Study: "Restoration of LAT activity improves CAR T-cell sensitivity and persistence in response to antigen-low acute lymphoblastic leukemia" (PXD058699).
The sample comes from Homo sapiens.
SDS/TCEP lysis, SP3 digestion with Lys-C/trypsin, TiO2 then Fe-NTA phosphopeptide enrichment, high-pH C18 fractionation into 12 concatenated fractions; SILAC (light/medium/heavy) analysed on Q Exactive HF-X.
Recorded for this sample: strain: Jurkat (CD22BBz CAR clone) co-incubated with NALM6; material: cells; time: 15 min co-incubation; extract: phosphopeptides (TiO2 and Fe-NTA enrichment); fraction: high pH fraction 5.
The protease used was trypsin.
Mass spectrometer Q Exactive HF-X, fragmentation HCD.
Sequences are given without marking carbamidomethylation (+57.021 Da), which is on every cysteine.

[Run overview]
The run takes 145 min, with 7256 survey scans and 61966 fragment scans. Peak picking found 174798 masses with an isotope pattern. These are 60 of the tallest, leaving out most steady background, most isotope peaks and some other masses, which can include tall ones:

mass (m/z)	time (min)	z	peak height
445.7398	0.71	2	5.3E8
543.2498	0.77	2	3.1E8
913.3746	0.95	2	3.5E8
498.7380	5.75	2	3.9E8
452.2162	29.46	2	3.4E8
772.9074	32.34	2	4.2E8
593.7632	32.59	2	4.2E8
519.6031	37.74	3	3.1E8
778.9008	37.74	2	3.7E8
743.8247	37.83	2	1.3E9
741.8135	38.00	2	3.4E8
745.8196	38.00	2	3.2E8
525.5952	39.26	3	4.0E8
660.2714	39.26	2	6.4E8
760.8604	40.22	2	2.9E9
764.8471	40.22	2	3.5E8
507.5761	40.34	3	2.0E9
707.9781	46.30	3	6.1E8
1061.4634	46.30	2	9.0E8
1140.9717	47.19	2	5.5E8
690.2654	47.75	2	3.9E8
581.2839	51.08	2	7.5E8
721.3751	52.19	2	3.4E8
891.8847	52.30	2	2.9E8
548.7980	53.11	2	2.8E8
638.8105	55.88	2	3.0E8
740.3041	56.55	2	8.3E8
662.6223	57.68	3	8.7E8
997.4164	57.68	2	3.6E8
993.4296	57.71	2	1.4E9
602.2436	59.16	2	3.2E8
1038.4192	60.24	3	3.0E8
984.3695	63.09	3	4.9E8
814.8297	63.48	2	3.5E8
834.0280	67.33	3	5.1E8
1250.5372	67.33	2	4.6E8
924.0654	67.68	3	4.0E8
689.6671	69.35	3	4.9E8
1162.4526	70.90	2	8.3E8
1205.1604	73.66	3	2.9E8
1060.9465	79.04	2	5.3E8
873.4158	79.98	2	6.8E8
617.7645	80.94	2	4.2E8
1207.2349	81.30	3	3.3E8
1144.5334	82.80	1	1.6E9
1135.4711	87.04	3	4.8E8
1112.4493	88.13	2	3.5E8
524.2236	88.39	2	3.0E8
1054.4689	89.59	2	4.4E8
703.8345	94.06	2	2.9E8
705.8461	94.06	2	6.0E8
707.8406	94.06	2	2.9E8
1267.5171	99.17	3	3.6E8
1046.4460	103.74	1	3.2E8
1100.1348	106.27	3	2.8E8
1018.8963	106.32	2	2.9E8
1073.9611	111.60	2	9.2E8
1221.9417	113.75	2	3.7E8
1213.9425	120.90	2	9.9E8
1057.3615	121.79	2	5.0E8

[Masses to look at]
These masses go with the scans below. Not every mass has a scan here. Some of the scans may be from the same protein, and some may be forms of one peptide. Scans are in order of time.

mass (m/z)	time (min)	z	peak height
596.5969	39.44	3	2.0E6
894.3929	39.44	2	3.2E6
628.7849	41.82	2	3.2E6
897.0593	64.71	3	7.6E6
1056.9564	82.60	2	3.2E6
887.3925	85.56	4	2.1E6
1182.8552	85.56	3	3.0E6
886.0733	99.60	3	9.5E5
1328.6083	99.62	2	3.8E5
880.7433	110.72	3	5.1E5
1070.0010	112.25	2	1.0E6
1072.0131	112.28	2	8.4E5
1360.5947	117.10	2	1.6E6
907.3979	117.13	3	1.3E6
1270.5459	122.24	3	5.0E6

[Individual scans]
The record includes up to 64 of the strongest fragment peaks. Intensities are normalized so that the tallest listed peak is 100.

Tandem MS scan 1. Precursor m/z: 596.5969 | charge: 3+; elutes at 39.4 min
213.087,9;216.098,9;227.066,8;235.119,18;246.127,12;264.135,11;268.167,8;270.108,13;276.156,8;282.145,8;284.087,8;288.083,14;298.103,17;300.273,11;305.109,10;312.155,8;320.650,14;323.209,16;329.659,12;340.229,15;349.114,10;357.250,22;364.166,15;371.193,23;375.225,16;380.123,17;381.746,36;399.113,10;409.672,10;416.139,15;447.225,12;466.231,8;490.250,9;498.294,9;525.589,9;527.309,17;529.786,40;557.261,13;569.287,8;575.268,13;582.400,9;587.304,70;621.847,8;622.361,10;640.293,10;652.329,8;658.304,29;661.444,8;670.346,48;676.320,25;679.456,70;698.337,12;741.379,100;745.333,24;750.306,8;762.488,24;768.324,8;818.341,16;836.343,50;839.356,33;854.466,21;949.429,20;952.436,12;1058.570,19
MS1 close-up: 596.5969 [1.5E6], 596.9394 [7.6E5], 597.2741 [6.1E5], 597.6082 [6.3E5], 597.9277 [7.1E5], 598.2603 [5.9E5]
Fragment annotation:
- y2+, 276.156
- y3+, 375.225
- y4+, 490.250
- y5+, 587.304
- y6+, 768.324
- y7+, 839.356
- y8+, 952.436
- b5+, 575.268
- b6+, 676.320
- b7+, 836.343
- b8+, 949.429
- y5-H2O+, 569.287
- y6-H3PO4+, 670.346
- y6-H2O+, 750.306
- y7-H3PO4+, 741.379
- y7-H3PO4++, 371.193
- y8-H3PO4+, 854.466
- b5-H2O+, 557.261
- b6-H2O+, 658.304
- b6-H2O++, 329.659
- b7-H2O+, 818.341
- b7-H2O++, 409.672
- int(PD), 213.087
- int(PDV), 312.155
Candidate peptides:
1. KEETSTCIAT[Phospho]PDVEK [confident, 99%]
Protein: PHD finger protein 20-like protein 1 (PHF20L1, A8MW92)

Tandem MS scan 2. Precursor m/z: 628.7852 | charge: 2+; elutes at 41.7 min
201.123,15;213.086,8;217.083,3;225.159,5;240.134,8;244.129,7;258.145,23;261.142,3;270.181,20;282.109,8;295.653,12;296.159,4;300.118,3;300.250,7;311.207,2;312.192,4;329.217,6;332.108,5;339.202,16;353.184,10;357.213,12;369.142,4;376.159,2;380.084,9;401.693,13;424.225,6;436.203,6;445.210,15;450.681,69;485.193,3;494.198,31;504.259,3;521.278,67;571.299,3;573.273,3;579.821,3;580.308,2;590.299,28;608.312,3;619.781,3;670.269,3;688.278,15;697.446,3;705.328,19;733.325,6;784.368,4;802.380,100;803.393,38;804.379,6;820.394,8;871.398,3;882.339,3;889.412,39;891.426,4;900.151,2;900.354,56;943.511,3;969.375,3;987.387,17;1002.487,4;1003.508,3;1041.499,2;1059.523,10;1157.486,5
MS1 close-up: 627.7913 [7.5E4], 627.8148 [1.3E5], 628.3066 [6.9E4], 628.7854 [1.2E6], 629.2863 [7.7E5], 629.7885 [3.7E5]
Fragment annotation:
- y3+, 353.184
- y4+, 424.225
- y5+, 521.278
- y6+, 688.278
- y8+, 900.354
- y8++, 450.681
- y9+, 987.387
- y9++, 494.198
- y11+, 1157.486
- b3+, 270.181
- b4+, 357.213
- y6-H3PO4+, 590.299
- y6-H2O+, 670.269
- y6-H3PO4++, 295.653
- y7-H3PO4+, 705.328
- y8-H3PO4+, 802.380
- y8-H2O+, 882.339
- y8-H3PO4++, 401.693
- y9-H3PO4+, 889.412
- y9-H2O+, 969.375
- y9-H3PO4++, 445.210
- y9-H2O++, 485.193
- y10-H3PO4+, 1002.487
- y11-H3PO4+, 1059.523
- b4-H2O+, 339.202
- a4+, 329.217
- precursor-H2O++, 619.781
- int(LS), 201.123
- int(PD), 213.086
- int(GLS-H2O), 240.134
- int(GLS), 258.145
- int(SPD-H2O), 282.109
- int(SPD), 300.118
- int(PDS[Phospho]), 380.084
Candidate peptides:
1. VGLSPDS[Phospho]PAGDR[Label:13C(6)] [confident, 99%]
Protein: Caskin-2 (CASKIN2, Q8WXE0)

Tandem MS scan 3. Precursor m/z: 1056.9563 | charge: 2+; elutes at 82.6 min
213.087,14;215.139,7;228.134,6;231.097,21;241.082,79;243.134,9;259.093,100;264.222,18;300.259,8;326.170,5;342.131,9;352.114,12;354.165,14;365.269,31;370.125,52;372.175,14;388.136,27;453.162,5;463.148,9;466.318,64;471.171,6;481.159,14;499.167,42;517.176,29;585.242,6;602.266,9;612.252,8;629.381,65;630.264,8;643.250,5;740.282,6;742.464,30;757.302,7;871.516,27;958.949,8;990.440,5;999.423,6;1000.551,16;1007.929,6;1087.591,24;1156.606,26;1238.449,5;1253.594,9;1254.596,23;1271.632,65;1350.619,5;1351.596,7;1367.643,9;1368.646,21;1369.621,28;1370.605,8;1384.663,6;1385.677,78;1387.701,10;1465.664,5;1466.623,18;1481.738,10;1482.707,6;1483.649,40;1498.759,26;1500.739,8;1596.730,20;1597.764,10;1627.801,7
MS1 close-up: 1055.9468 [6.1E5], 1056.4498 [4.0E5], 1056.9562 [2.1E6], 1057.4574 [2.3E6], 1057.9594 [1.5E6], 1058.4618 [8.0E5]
Fragment annotation:
- y2+, 264.222
- y3+, 365.269
- y4+, 466.318
- y5+, 629.381
- y6+, 742.464
- y7+, 871.516
- y8+, 1000.551
- y9+, 1087.591
- y10+, 1254.596
- y11+, 1369.621
- y12+, 1483.649
- y13+, 1596.730
- b2+, 259.093
- b3+, 388.136
- b4+, 517.176
- b5+, 630.264
- y10-H3PO4+, 1156.606
- y11-H3PO4+, 1271.632
- y11-H2O+, 1351.596
- y12-H3PO4+, 1385.677
- y12-NH3+, 1466.623
- y13-H3PO4+, 1498.759
- y14-H3PO4+, 1627.801
- b2-H2O+, 241.082
- b3-H2O+, 370.125
- b4-H2O+, 499.167
- b5-H2O+, 612.252
- a2+, 231.097
- a5+, 602.266
- int(TI), 215.139
- int(LN), 228.134
- int(EL), 243.134
- int(EEL-H2O), 354.165
- int(EEL), 372.175
Candidate peptides:
1. EEEELNDS[Phospho]SEELYTTIK[Label:2H(4)] [probable, 90%]
2. EEEELNDSS[Phospho]EELYTTIK[Label:2H(4)] [unlikely, 5%]
Protein: PR domain zinc finger protein 2 (PRDM2, Q13029)

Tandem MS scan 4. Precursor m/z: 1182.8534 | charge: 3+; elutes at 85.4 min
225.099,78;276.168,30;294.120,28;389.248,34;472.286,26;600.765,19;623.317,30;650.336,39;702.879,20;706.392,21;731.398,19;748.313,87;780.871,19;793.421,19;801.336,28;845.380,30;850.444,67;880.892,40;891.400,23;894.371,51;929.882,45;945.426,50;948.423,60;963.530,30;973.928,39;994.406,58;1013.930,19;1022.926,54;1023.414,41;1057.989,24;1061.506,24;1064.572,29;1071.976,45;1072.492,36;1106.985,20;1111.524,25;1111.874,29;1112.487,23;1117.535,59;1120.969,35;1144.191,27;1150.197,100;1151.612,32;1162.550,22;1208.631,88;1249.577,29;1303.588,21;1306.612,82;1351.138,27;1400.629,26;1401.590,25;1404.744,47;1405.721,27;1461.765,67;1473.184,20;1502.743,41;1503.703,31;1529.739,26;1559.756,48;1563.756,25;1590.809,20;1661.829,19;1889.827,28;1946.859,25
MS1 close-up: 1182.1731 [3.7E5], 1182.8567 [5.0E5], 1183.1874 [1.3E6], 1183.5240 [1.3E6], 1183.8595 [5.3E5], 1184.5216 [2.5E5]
Fragment annotation:
- y2+, 276.168
- y3+, 389.248
- y7+, 891.400
- y8+, 948.423
- y9+, 1061.506
- y10+, 1162.550
- y11+, 1249.577
- y12+, 1306.612
- y14+, 1502.743
- y15+, 1559.756
- b2+, 225.099
- b6+, 748.313
- b7+, 845.380
- b13+, 1401.590
- b15++, 801.336
- b17++, 894.371
- b18++, 929.882
- b19++, 994.406
- b20++, 1022.926
- b22++, 1120.969
- y4-H3PO4+, 472.286
- y6-H3PO4+, 706.392
- y7-H3PO4+, 793.421
- y8-H3PO4+, 850.444
- y9-H3PO4+, 963.530
- y10-H3PO4+, 1064.572
- y11-H3PO4+, 1151.612
- y12-H3PO4+, 1208.631
- y14-H3PO4+, 1404.744
- y14-H3PO4++, 702.879
- y15-H3PO4+, 1461.765
- y15-H3PO4++, 731.398
- y16-H3PO4+, 1590.809
- y17-H3PO4+, 1661.829
- y28-H3PO4++, 1351.138
- b3-H3PO4+, 294.120
- b6-H3PO4+, 650.336
- b13-H3PO4+, 1303.588
- b15-H3PO4+, 1503.703
- b16-H3PO4++, 780.871
- b18-H3PO4++, 880.892
- b19-H3PO4+, 1889.827
- b19-H3PO4++, 945.426
- b20-H3PO4+, 1946.859
- b20-H3PO4++, 973.928
- b20-H2O++, 1013.930
- b22-H3PO4++, 1071.976
- precursor-H3PO4+++, 1150.197
Candidate peptides:
1. SHS[Phospho]LSRPGPTEGDAEGEAEGPVGSTLGSYAT[Phospho]LTR [likely, 65%]
2. SHSLSRPGPT[Phospho]EGDAEGEAEGPVGSTLGSYAT[Phospho]LTR [unlikely, 15%]
3. SHSLS[Phospho]RPGPTEGDAEGEAEGPVGSTLGSYAT[Phospho]LTR [unlikely, 10%]
4. SHS[Phospho]LSRPGPTEGDAEGEAEGPVGSTLGSYATLT[Phospho]R [unlikely, 5%]
Protein: Caskin-2 (CASKIN2, Q8WXE0)

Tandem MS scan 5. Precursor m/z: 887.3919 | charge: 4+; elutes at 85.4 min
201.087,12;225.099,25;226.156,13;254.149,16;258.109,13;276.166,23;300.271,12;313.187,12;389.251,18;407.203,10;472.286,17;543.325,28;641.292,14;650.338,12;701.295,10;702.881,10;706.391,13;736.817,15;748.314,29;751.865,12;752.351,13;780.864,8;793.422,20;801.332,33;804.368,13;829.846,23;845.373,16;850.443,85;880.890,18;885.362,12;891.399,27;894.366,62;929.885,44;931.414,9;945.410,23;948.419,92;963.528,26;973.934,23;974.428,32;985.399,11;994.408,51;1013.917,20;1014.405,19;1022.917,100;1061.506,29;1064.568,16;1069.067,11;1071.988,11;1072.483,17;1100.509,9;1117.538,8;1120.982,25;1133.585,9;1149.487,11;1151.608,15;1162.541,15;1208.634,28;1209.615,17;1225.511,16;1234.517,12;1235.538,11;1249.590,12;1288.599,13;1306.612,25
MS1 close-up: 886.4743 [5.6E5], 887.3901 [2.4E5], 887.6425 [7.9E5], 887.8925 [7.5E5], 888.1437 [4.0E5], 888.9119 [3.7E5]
Fragment annotation:
- y2+, 276.166
- y3+, 389.251
- y6+, 804.368
- y7+, 891.399
- y8+, 948.419
- y9+, 1061.506
- y10+, 1162.541
- y11+, 1249.590
- y12+, 1306.612
- y14++, 751.865
- b2+, 225.099
- b6+, 748.314
- b7+, 845.373
- b13++, 701.295
- b14++, 736.817
- b15++, 801.332
- b16++, 829.846
- b17++, 894.366
- b18++, 929.885
- b19++, 994.408
- b20++, 1022.917
- b22++, 1120.982
- b23++, 1149.487
- y4-H3PO4+, 472.286
- y5-H3PO4+, 543.325
- y6-H3PO4+, 706.391
- y7-H3PO4+, 793.422
- y8-H3PO4+, 850.443
- y9-H3PO4+, 963.528
- y10-H3PO4+, 1064.568
- y11-H3PO4+, 1151.608
- y12-H3PO4+, 1208.634
- y12-H2O+, 1288.599
- y14-H3PO4++, 702.881
- b4-H3PO4+, 407.203
- b6-H3PO4+, 650.338
- b8-NH3+, 885.362
- b15-H3PO4++, 752.351
- b16-H3PO4++, 780.864
- b18-H3PO4++, 880.890
- b19-H3PO4++, 945.410
- b19-H2O++, 985.399
- b20-H3PO4++, 973.934
- b20-H2O++, 1013.917
- b20-NH3++, 1014.405
- b22-H3PO4++, 1071.988
- b25-H2O++, 1234.517
- int(AE), 201.087
- int(GPV), 254.149
- int(AEG), 258.109
- b20-H3PO4++ isotope, 974.428
- b22-H3PO4++ isotope, 1072.483
Candidate peptides:
1. SHS[Phospho]LSRPGPTEGDAEGEAEGPVGSTLGSYAT[Phospho]LTR [possible, 45%]
2. SHSLS[Phospho]RPGPTEGDAEGEAEGPVGSTLGSYAT[Phospho]LTR [unlikely, 30%]
3. SHSLSRPGPT[Phospho]EGDAEGEAEGPVGSTLGSYAT[Phospho]LTR [unlikely, 15%]
Protein: Caskin-2 (CASKIN2, Q8WXE0)

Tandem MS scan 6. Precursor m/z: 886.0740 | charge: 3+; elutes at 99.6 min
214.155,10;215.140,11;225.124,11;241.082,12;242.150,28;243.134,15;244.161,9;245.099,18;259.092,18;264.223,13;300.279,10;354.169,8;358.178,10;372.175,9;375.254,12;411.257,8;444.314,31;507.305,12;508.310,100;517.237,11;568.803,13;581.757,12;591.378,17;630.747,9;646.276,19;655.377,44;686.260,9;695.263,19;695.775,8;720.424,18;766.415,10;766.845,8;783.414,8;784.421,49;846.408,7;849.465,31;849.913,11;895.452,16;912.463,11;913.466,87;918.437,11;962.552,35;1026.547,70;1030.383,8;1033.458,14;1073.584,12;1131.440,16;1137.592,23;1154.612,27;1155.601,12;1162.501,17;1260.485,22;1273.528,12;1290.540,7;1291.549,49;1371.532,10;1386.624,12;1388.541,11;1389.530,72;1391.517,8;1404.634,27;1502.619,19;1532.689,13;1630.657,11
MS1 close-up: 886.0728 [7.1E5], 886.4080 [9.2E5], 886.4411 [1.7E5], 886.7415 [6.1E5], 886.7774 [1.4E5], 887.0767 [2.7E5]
Fragment annotation:
- y2+, 264.223
- y3+, 411.257
- y4+, 508.310
- y5+, 655.377
- y6+, 784.421
- y7+, 913.466
- y8+, 1026.547
- y9+, 1154.612
- b3+, 375.254
- b9+, 1131.440
- b10+, 1260.485
- b10++, 630.747
- b11+, 1389.530
- b11++, 695.263
- b12+, 1502.619
- b13+, 1630.657
- y4-CH4SO+, 444.314
- y5-CH4SO+, 591.378
- y6-CH4SO+, 720.424
- y6-H2O+, 766.415
- y7-CH4SO+, 849.465
- y7-H2O+, 895.452
- y8-CH4SO+, 962.552
- y9-NH3+, 1137.592
- y9-H2O++, 568.803
- b2-H2O+, 244.161
- b8-H3PO4+, 918.437
- b9-H3PO4+, 1033.458
- b9-H3PO4++, 517.237
- b10-H3PO4+, 1162.501
- b10-H3PO4++, 581.757
- b11-H3PO4+, 1291.549
- b11-H2O+, 1371.532
- b11-H3PO4++, 646.276
- b11-H2O++, 686.260
- b12-H3PO4+, 1404.634
- b13-H3PO4+, 1532.689
- b13-H3PO4++, 766.845
- int(LQ-CO), 214.155
- int(EL-CO), 215.140
- int(EL-H2O), 225.124
- int(EE-H2O), 241.082
- int(LQ), 242.150
- int(EL), 243.134
- int(EE), 259.092
- int(EEL-H2O), 354.169
- int(PM[Oxidation]L), 358.178
- int(EEL), 372.175
Candidate peptides:
1. K[Label:2H(4)]ELS[Phospho]EESEDEELQLEEFPM[Oxidation]LK[Label:2H(4)] [probable, 95%]
Protein: DnaJ homolog subfamily C member 2 (DNAJC2, Q99543)

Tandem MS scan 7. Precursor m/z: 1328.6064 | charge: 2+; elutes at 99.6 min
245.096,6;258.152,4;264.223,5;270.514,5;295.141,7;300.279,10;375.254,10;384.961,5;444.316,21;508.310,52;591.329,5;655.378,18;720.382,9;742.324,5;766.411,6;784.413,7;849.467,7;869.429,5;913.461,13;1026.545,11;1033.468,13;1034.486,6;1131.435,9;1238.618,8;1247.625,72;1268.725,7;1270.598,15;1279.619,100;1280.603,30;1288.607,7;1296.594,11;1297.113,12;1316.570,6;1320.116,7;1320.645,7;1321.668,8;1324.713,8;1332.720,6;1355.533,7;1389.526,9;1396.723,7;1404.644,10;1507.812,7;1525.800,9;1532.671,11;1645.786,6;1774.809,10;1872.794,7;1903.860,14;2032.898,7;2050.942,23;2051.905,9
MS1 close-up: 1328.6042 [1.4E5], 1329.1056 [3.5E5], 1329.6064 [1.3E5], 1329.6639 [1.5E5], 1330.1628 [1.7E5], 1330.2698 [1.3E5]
Same neutral mass as scan 6, in a different charge state and at about the same time. A modification may sit on another residue here, which would move the fragments between the two sites. Shared peaks include that scan's b9+, b11+, y2+, y4+, y5+, y6+, y7+ and y8+.
Fragment annotation:
- y2+, 264.223
- y4+, 508.310
- y5+, 655.378
- y6+, 784.413
- y7+, 913.461
- y8+, 1026.545
- y11+, 1396.723
- b3+, 375.254
- b5+, 591.329
- b6+, 720.382
- b9+, 1131.435
- b11+, 1389.526
- b15+, 1872.794
- y6-H2O+, 766.411
- y7-CH4SO+, 849.467
- b9-H3PO4+, 1033.468
- b12-H3PO4+, 1404.644
- b13-H3PO4+, 1532.671
- b14-H3PO4+, 1645.786
- b15-H3PO4+, 1774.809
- b16-H3PO4+, 1903.860
- b17-H3PO4+, 2050.942
- precursor-H3PO4++, 1279.619
- int(PM[Oxidation]), 245.096
Candidate peptides:
1. K[Label:2H(4)]ELSEES[Phospho]EDEELQLEEFPM[Oxidation]LK[Label:2H(4)] [probable, 95%]
Protein: DnaJ homolog subfamily C member 2 (DNAJC2, Q99543)

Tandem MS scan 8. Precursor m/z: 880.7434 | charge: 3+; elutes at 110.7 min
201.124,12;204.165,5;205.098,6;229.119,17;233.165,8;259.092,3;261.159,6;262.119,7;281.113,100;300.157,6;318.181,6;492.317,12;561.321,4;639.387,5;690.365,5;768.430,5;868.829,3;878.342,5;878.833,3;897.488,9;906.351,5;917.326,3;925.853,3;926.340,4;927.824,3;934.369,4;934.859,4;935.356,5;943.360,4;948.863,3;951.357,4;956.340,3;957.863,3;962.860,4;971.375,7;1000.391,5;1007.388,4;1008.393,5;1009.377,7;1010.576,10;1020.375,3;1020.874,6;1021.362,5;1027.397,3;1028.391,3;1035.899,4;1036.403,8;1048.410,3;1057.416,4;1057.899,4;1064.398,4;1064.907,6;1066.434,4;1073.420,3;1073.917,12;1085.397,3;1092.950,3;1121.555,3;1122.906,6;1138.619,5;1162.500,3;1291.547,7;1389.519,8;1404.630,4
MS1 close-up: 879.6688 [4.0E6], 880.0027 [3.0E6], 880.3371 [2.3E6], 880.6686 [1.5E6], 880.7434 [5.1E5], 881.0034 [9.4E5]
Fragment annotation:
- y4+, 492.317
- y5+, 639.387
- y6+, 768.430
- y9+, 1138.619
- b11+, 1389.519
- b10-H3PO4+, 1162.500
- b11-H3PO4+, 1291.547
- b12-H3PO4+, 1404.630
Candidate peptides:
1. K[Label:2H(4)]ELSEES[Phospho]EDEELQLEEFPMLK[Label:2H(4)] [possible, 45%]
2. K[Label:2H(4)]ELS[Phospho]EESEDEELQLEEFPMLK[Label:2H(4)] [possible, 45%]
Protein: DnaJ homolog subfamily C member 2 (DNAJC2, Q99543)

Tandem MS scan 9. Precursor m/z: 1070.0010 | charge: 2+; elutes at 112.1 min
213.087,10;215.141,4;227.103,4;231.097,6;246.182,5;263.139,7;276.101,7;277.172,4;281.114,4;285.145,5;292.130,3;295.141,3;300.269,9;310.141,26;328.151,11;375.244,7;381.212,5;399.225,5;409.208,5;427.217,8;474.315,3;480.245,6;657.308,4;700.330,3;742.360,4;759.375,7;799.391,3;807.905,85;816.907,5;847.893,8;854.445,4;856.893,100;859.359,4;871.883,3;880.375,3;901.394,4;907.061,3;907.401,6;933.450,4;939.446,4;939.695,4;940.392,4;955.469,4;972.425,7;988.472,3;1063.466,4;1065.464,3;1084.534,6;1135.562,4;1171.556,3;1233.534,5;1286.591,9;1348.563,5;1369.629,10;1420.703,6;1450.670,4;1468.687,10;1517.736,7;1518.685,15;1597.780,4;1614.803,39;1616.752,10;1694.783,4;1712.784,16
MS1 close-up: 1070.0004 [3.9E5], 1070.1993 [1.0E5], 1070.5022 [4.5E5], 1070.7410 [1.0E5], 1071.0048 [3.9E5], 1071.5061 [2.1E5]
Fragment annotation:
- y2+, 246.182
- y7+, 859.359
- y8+, 972.425
- y10+, 1233.534
- y11+, 1348.563
- y13+, 1518.685
- y15++, 856.893
- b2+, 231.097
- b3+, 328.151
- b4+, 427.217
- b15+, 1597.780
- b16+, 1712.784
- y10-H3PO4+, 1135.562
- y13-H3PO4+, 1420.703
- y14-H3PO4+, 1517.736
- y14-H3PO4++, 759.375
- y15-H3PO4+, 1614.803
- y15-H3PO4++, 807.905
- y15-H2O++, 847.893
- b2-H2O+, 213.087
- b3-H2O+, 310.141
- b4-H2O+, 409.208
- b16-H2O+, 1694.783
- a4+, 399.225
- int(LT), 215.141
- int(PPGLD), 480.245
Candidate peptides:
1. ETPVPPGLDFNLTESDT[Phospho]VK [possible, 55%]
2. ETPVPPGLDFNLTES[Phospho]DTVK [unlikely, 35%]
3. ETPVPPGLDFNLT[Phospho]ESDTVK [unlikely, 5%]
Protein: Caskin-2 (CASKIN2, Q8WXE0)

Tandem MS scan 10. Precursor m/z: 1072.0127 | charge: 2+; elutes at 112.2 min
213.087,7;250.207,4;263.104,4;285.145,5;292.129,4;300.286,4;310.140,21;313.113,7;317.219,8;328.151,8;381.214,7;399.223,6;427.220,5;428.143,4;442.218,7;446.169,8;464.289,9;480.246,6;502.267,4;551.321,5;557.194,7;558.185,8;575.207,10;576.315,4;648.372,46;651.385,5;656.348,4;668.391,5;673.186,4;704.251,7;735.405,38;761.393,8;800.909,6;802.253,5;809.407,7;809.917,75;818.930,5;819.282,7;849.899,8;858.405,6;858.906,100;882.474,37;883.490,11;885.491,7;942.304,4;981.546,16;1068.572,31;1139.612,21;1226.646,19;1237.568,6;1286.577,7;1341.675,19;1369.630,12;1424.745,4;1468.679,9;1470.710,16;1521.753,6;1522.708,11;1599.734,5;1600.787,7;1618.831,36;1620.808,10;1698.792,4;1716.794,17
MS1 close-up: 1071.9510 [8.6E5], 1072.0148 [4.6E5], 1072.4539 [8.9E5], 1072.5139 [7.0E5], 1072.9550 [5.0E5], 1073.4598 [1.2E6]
Fragment annotation:
- y2+, 250.207
- y10+, 1237.568
- y13+, 1522.708
- y15+, 1716.794
- y15++, 858.906
- b3+, 328.151
- b4+, 427.220
- y14-H3PO4++, 761.393
- y15-H3PO4+, 1618.831
- y15-H2O+, 1698.792
- y15-H3PO4++, 809.917
- y15-H2O++, 849.899
- b2-H2O+, 213.087
- b3-H2O+, 310.140
- a4+, 399.223
- int(PPGLD), 480.246
Candidate peptides:
1. ETPVPPGLDFNLTES[Phospho]DTVK[Label:2H(4)] [possible, 45%]
2. ETPVPPGLDFNLT[Phospho]ESDTVK[Label:2H(4)] [unlikely, 20%]
3. ETPVPPGLDFNLTESDT[Phospho]VK[Label:2H(4)] [unlikely, 20%]
Protein: Caskin-2 (CASKIN2, Q8WXE0)

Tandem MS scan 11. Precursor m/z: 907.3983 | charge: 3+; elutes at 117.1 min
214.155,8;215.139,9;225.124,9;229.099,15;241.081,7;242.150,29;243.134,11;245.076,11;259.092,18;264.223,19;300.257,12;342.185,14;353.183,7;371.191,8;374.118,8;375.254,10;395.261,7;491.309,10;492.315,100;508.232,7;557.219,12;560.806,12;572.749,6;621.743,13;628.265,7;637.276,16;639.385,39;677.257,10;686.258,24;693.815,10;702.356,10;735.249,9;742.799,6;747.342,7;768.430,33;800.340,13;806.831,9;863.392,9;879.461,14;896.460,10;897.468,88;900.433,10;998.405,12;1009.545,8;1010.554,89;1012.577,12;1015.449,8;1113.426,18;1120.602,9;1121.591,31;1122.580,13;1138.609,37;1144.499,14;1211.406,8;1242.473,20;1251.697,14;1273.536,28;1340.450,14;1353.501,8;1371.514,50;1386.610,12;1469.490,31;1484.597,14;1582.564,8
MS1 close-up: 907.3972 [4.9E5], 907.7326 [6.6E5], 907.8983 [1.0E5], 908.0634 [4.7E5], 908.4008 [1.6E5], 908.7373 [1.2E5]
Fragment annotation:
- y2+, 264.223
- y3+, 395.261
- y4+, 492.315
- y5+, 639.385
- y6+, 768.430
- y7+, 897.468
- y8+, 1010.554
- y9+, 1138.609
- y10+, 1251.697
- b3+, 375.254
- b6+, 800.340
- b9+, 1211.406
- b10+, 1340.450
- b11+, 1469.490
- b11++, 735.249
- b12+, 1582.564
- y7-H2O+, 879.461
- y9-H2O+, 1120.602
- y9-NH3+, 1121.591
- y9-H2O++, 560.806
- b6-H3PO4+, 702.356
- b8-H3PO4+, 998.405
- b9-H3PO4+, 1113.426
- b9-H3PO4++, 557.219
- b10-H3PO4+, 1242.473
- b10-H3PO4++, 621.743
- b11-H3PO4+, 1371.514
- b11-H3PO4++, 686.258
- b12-H3PO4+, 1484.597
- b12-H3PO4++, 742.799
- b13-H3PO4++, 806.831
- int(LQ-CO), 214.155
- int(EL-CO), 215.139
- int(EL-H2O), 225.124
- int(PM), 229.099
- int(EE-H2O), 241.081
- int(LQ), 242.150
- int(EL), 243.134
- int(ED), 245.076
- int(EE), 259.092
- int(PML), 342.185
- int(ELQ-H2O), 353.183
- int(ELQ), 371.191
- int(EDE), 374.118
Candidate peptides:
1. K[Label:2H(4)]ELS[Phospho]EES[Phospho]EDEELQLEEFPMLK[Label:2H(4)] [confident, 99%]
Protein: DnaJ homolog subfamily C member 2 (DNAJC2, Q99543)

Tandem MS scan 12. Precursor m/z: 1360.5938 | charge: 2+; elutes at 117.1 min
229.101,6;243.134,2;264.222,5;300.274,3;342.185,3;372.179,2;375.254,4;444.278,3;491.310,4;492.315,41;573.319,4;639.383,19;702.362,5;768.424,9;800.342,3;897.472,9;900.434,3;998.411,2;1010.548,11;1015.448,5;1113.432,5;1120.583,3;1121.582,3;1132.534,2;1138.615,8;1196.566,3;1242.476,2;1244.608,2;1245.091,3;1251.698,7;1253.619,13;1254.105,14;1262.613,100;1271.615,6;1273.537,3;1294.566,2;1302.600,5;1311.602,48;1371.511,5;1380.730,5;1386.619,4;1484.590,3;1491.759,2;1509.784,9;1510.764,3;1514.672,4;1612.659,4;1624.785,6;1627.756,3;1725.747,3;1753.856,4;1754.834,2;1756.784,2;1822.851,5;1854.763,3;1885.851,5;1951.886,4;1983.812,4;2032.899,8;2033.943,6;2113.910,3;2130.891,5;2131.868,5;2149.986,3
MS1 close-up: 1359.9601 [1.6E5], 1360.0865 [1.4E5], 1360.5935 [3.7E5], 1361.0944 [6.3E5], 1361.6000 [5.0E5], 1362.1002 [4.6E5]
Same neutral mass as scan 11, at another charge and at about the same time. The peaks in common include that scan's y2+, y4+, y5+, y6+, y7+, y8+, y9+ and y10+.
Fragment annotation:
- y2+, 264.222
- y4+, 492.315
- y5+, 639.383
- y6+, 768.424
- y7+, 897.472
- y8+, 1010.548
- y9+, 1138.615
- y10+, 1251.698
- y11+, 1380.730
- y12+, 1509.784
- y14+, 1753.856
- b3+, 375.254
- b6+, 800.342
- y9-NH3+, 1121.582
- y12-H2O+, 1491.759
- y15-H3PO4+, 1822.851
- b4-H3PO4+, 444.278
- b5-H3PO4+, 573.319
- b6-H3PO4+, 702.362
- b8-H3PO4+, 998.411
- b9-H3PO4+, 1113.432
- b10-H3PO4+, 1242.476
- b11-H3PO4+, 1371.511
- b12-H3PO4+, 1484.590
- b13-H3PO4+, 1612.659
- b14-H3PO4+, 1725.747
- b15-H3PO4+, 1854.763
- b16-H3PO4+, 1983.812
- b17-H3PO4+, 2130.891
- precursor-H3PO4++, 1311.602
- int(PM), 229.101
- int(EL), 243.134
- int(PML), 342.185
- int(EEL), 372.179
Candidate peptides:
1. K[Label:2H(4)]ELS[Phospho]EES[Phospho]EDEELQLEEFPMLK[Label:2H(4)] [confident, 99%]
Protein: DnaJ homolog subfamily C member 2 (DNAJC2, Q99543)

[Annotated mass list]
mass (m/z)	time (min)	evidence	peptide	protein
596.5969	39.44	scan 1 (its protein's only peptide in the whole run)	KEETSTCIAT[Phospho]PDVEK	PHF20L1 (rests on one peptide)
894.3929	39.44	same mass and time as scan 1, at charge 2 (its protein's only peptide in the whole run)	KEETSTCIAT[Phospho]PDVEK	PHF20L1 (rests on one peptide)
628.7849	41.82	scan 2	VGLSPDS[Phospho]PAGDR[Label:13C(6)]	CASKIN2
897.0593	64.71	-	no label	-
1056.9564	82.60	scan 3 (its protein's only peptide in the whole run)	EEEELNDS[Phospho]SEELYTTIK[Label:2H(4)] (site uncertain)	PRDM2 (rests on one peptide)
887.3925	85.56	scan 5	SHS[Phospho]LSRPGPTEGDAEGEAEGPVGSTLGSYAT[Phospho]LTR (site uncertain)	CASKIN2
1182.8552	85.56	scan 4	SHS[Phospho]LSRPGPTEGDAEGEAEGPVGSTLGSYAT[Phospho]LTR (site uncertain)	CASKIN2
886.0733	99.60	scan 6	K[Label:2H(4)]ELS[Phospho]EESEDEELQLEEFPM[Oxidation]LK[Label:2H(4)]	DNAJC2
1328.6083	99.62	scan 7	K[Label:2H(4)]ELSEES[Phospho]EDEELQLEEFPM[Oxidation]LK[Label:2H(4)]	DNAJC2
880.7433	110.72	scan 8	K[Label:2H(4)]ELSEES[Phospho]EDEELQLEEFPMLK[Label:2H(4)] (site uncertain)	DNAJC2
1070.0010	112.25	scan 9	ETPVPPGLDFNLTESDT[Phospho]VK (site uncertain)	CASKIN2
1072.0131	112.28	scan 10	ETPVPPGLDFNLTES[Phospho]DTVK[Label:2H(4)] (site uncertain)	CASKIN2
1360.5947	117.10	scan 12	K[Label:2H(4)]ELS[Phospho]EES[Phospho]EDEELQLEEFPMLK[Label:2H(4)]	DNAJC2
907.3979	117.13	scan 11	K[Label:2H(4)]ELS[Phospho]EES[Phospho]EDEELQLEEFPMLK[Label:2H(4)]	DNAJC2
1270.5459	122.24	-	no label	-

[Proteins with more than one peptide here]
- Scans 2, 4, 5, 9 and 10: 3 peptides of Caskin-2 (CASKIN2, Q8WXE0). These scans cover residues 390-401, 798-831 and 973-991 of its 1202 residues.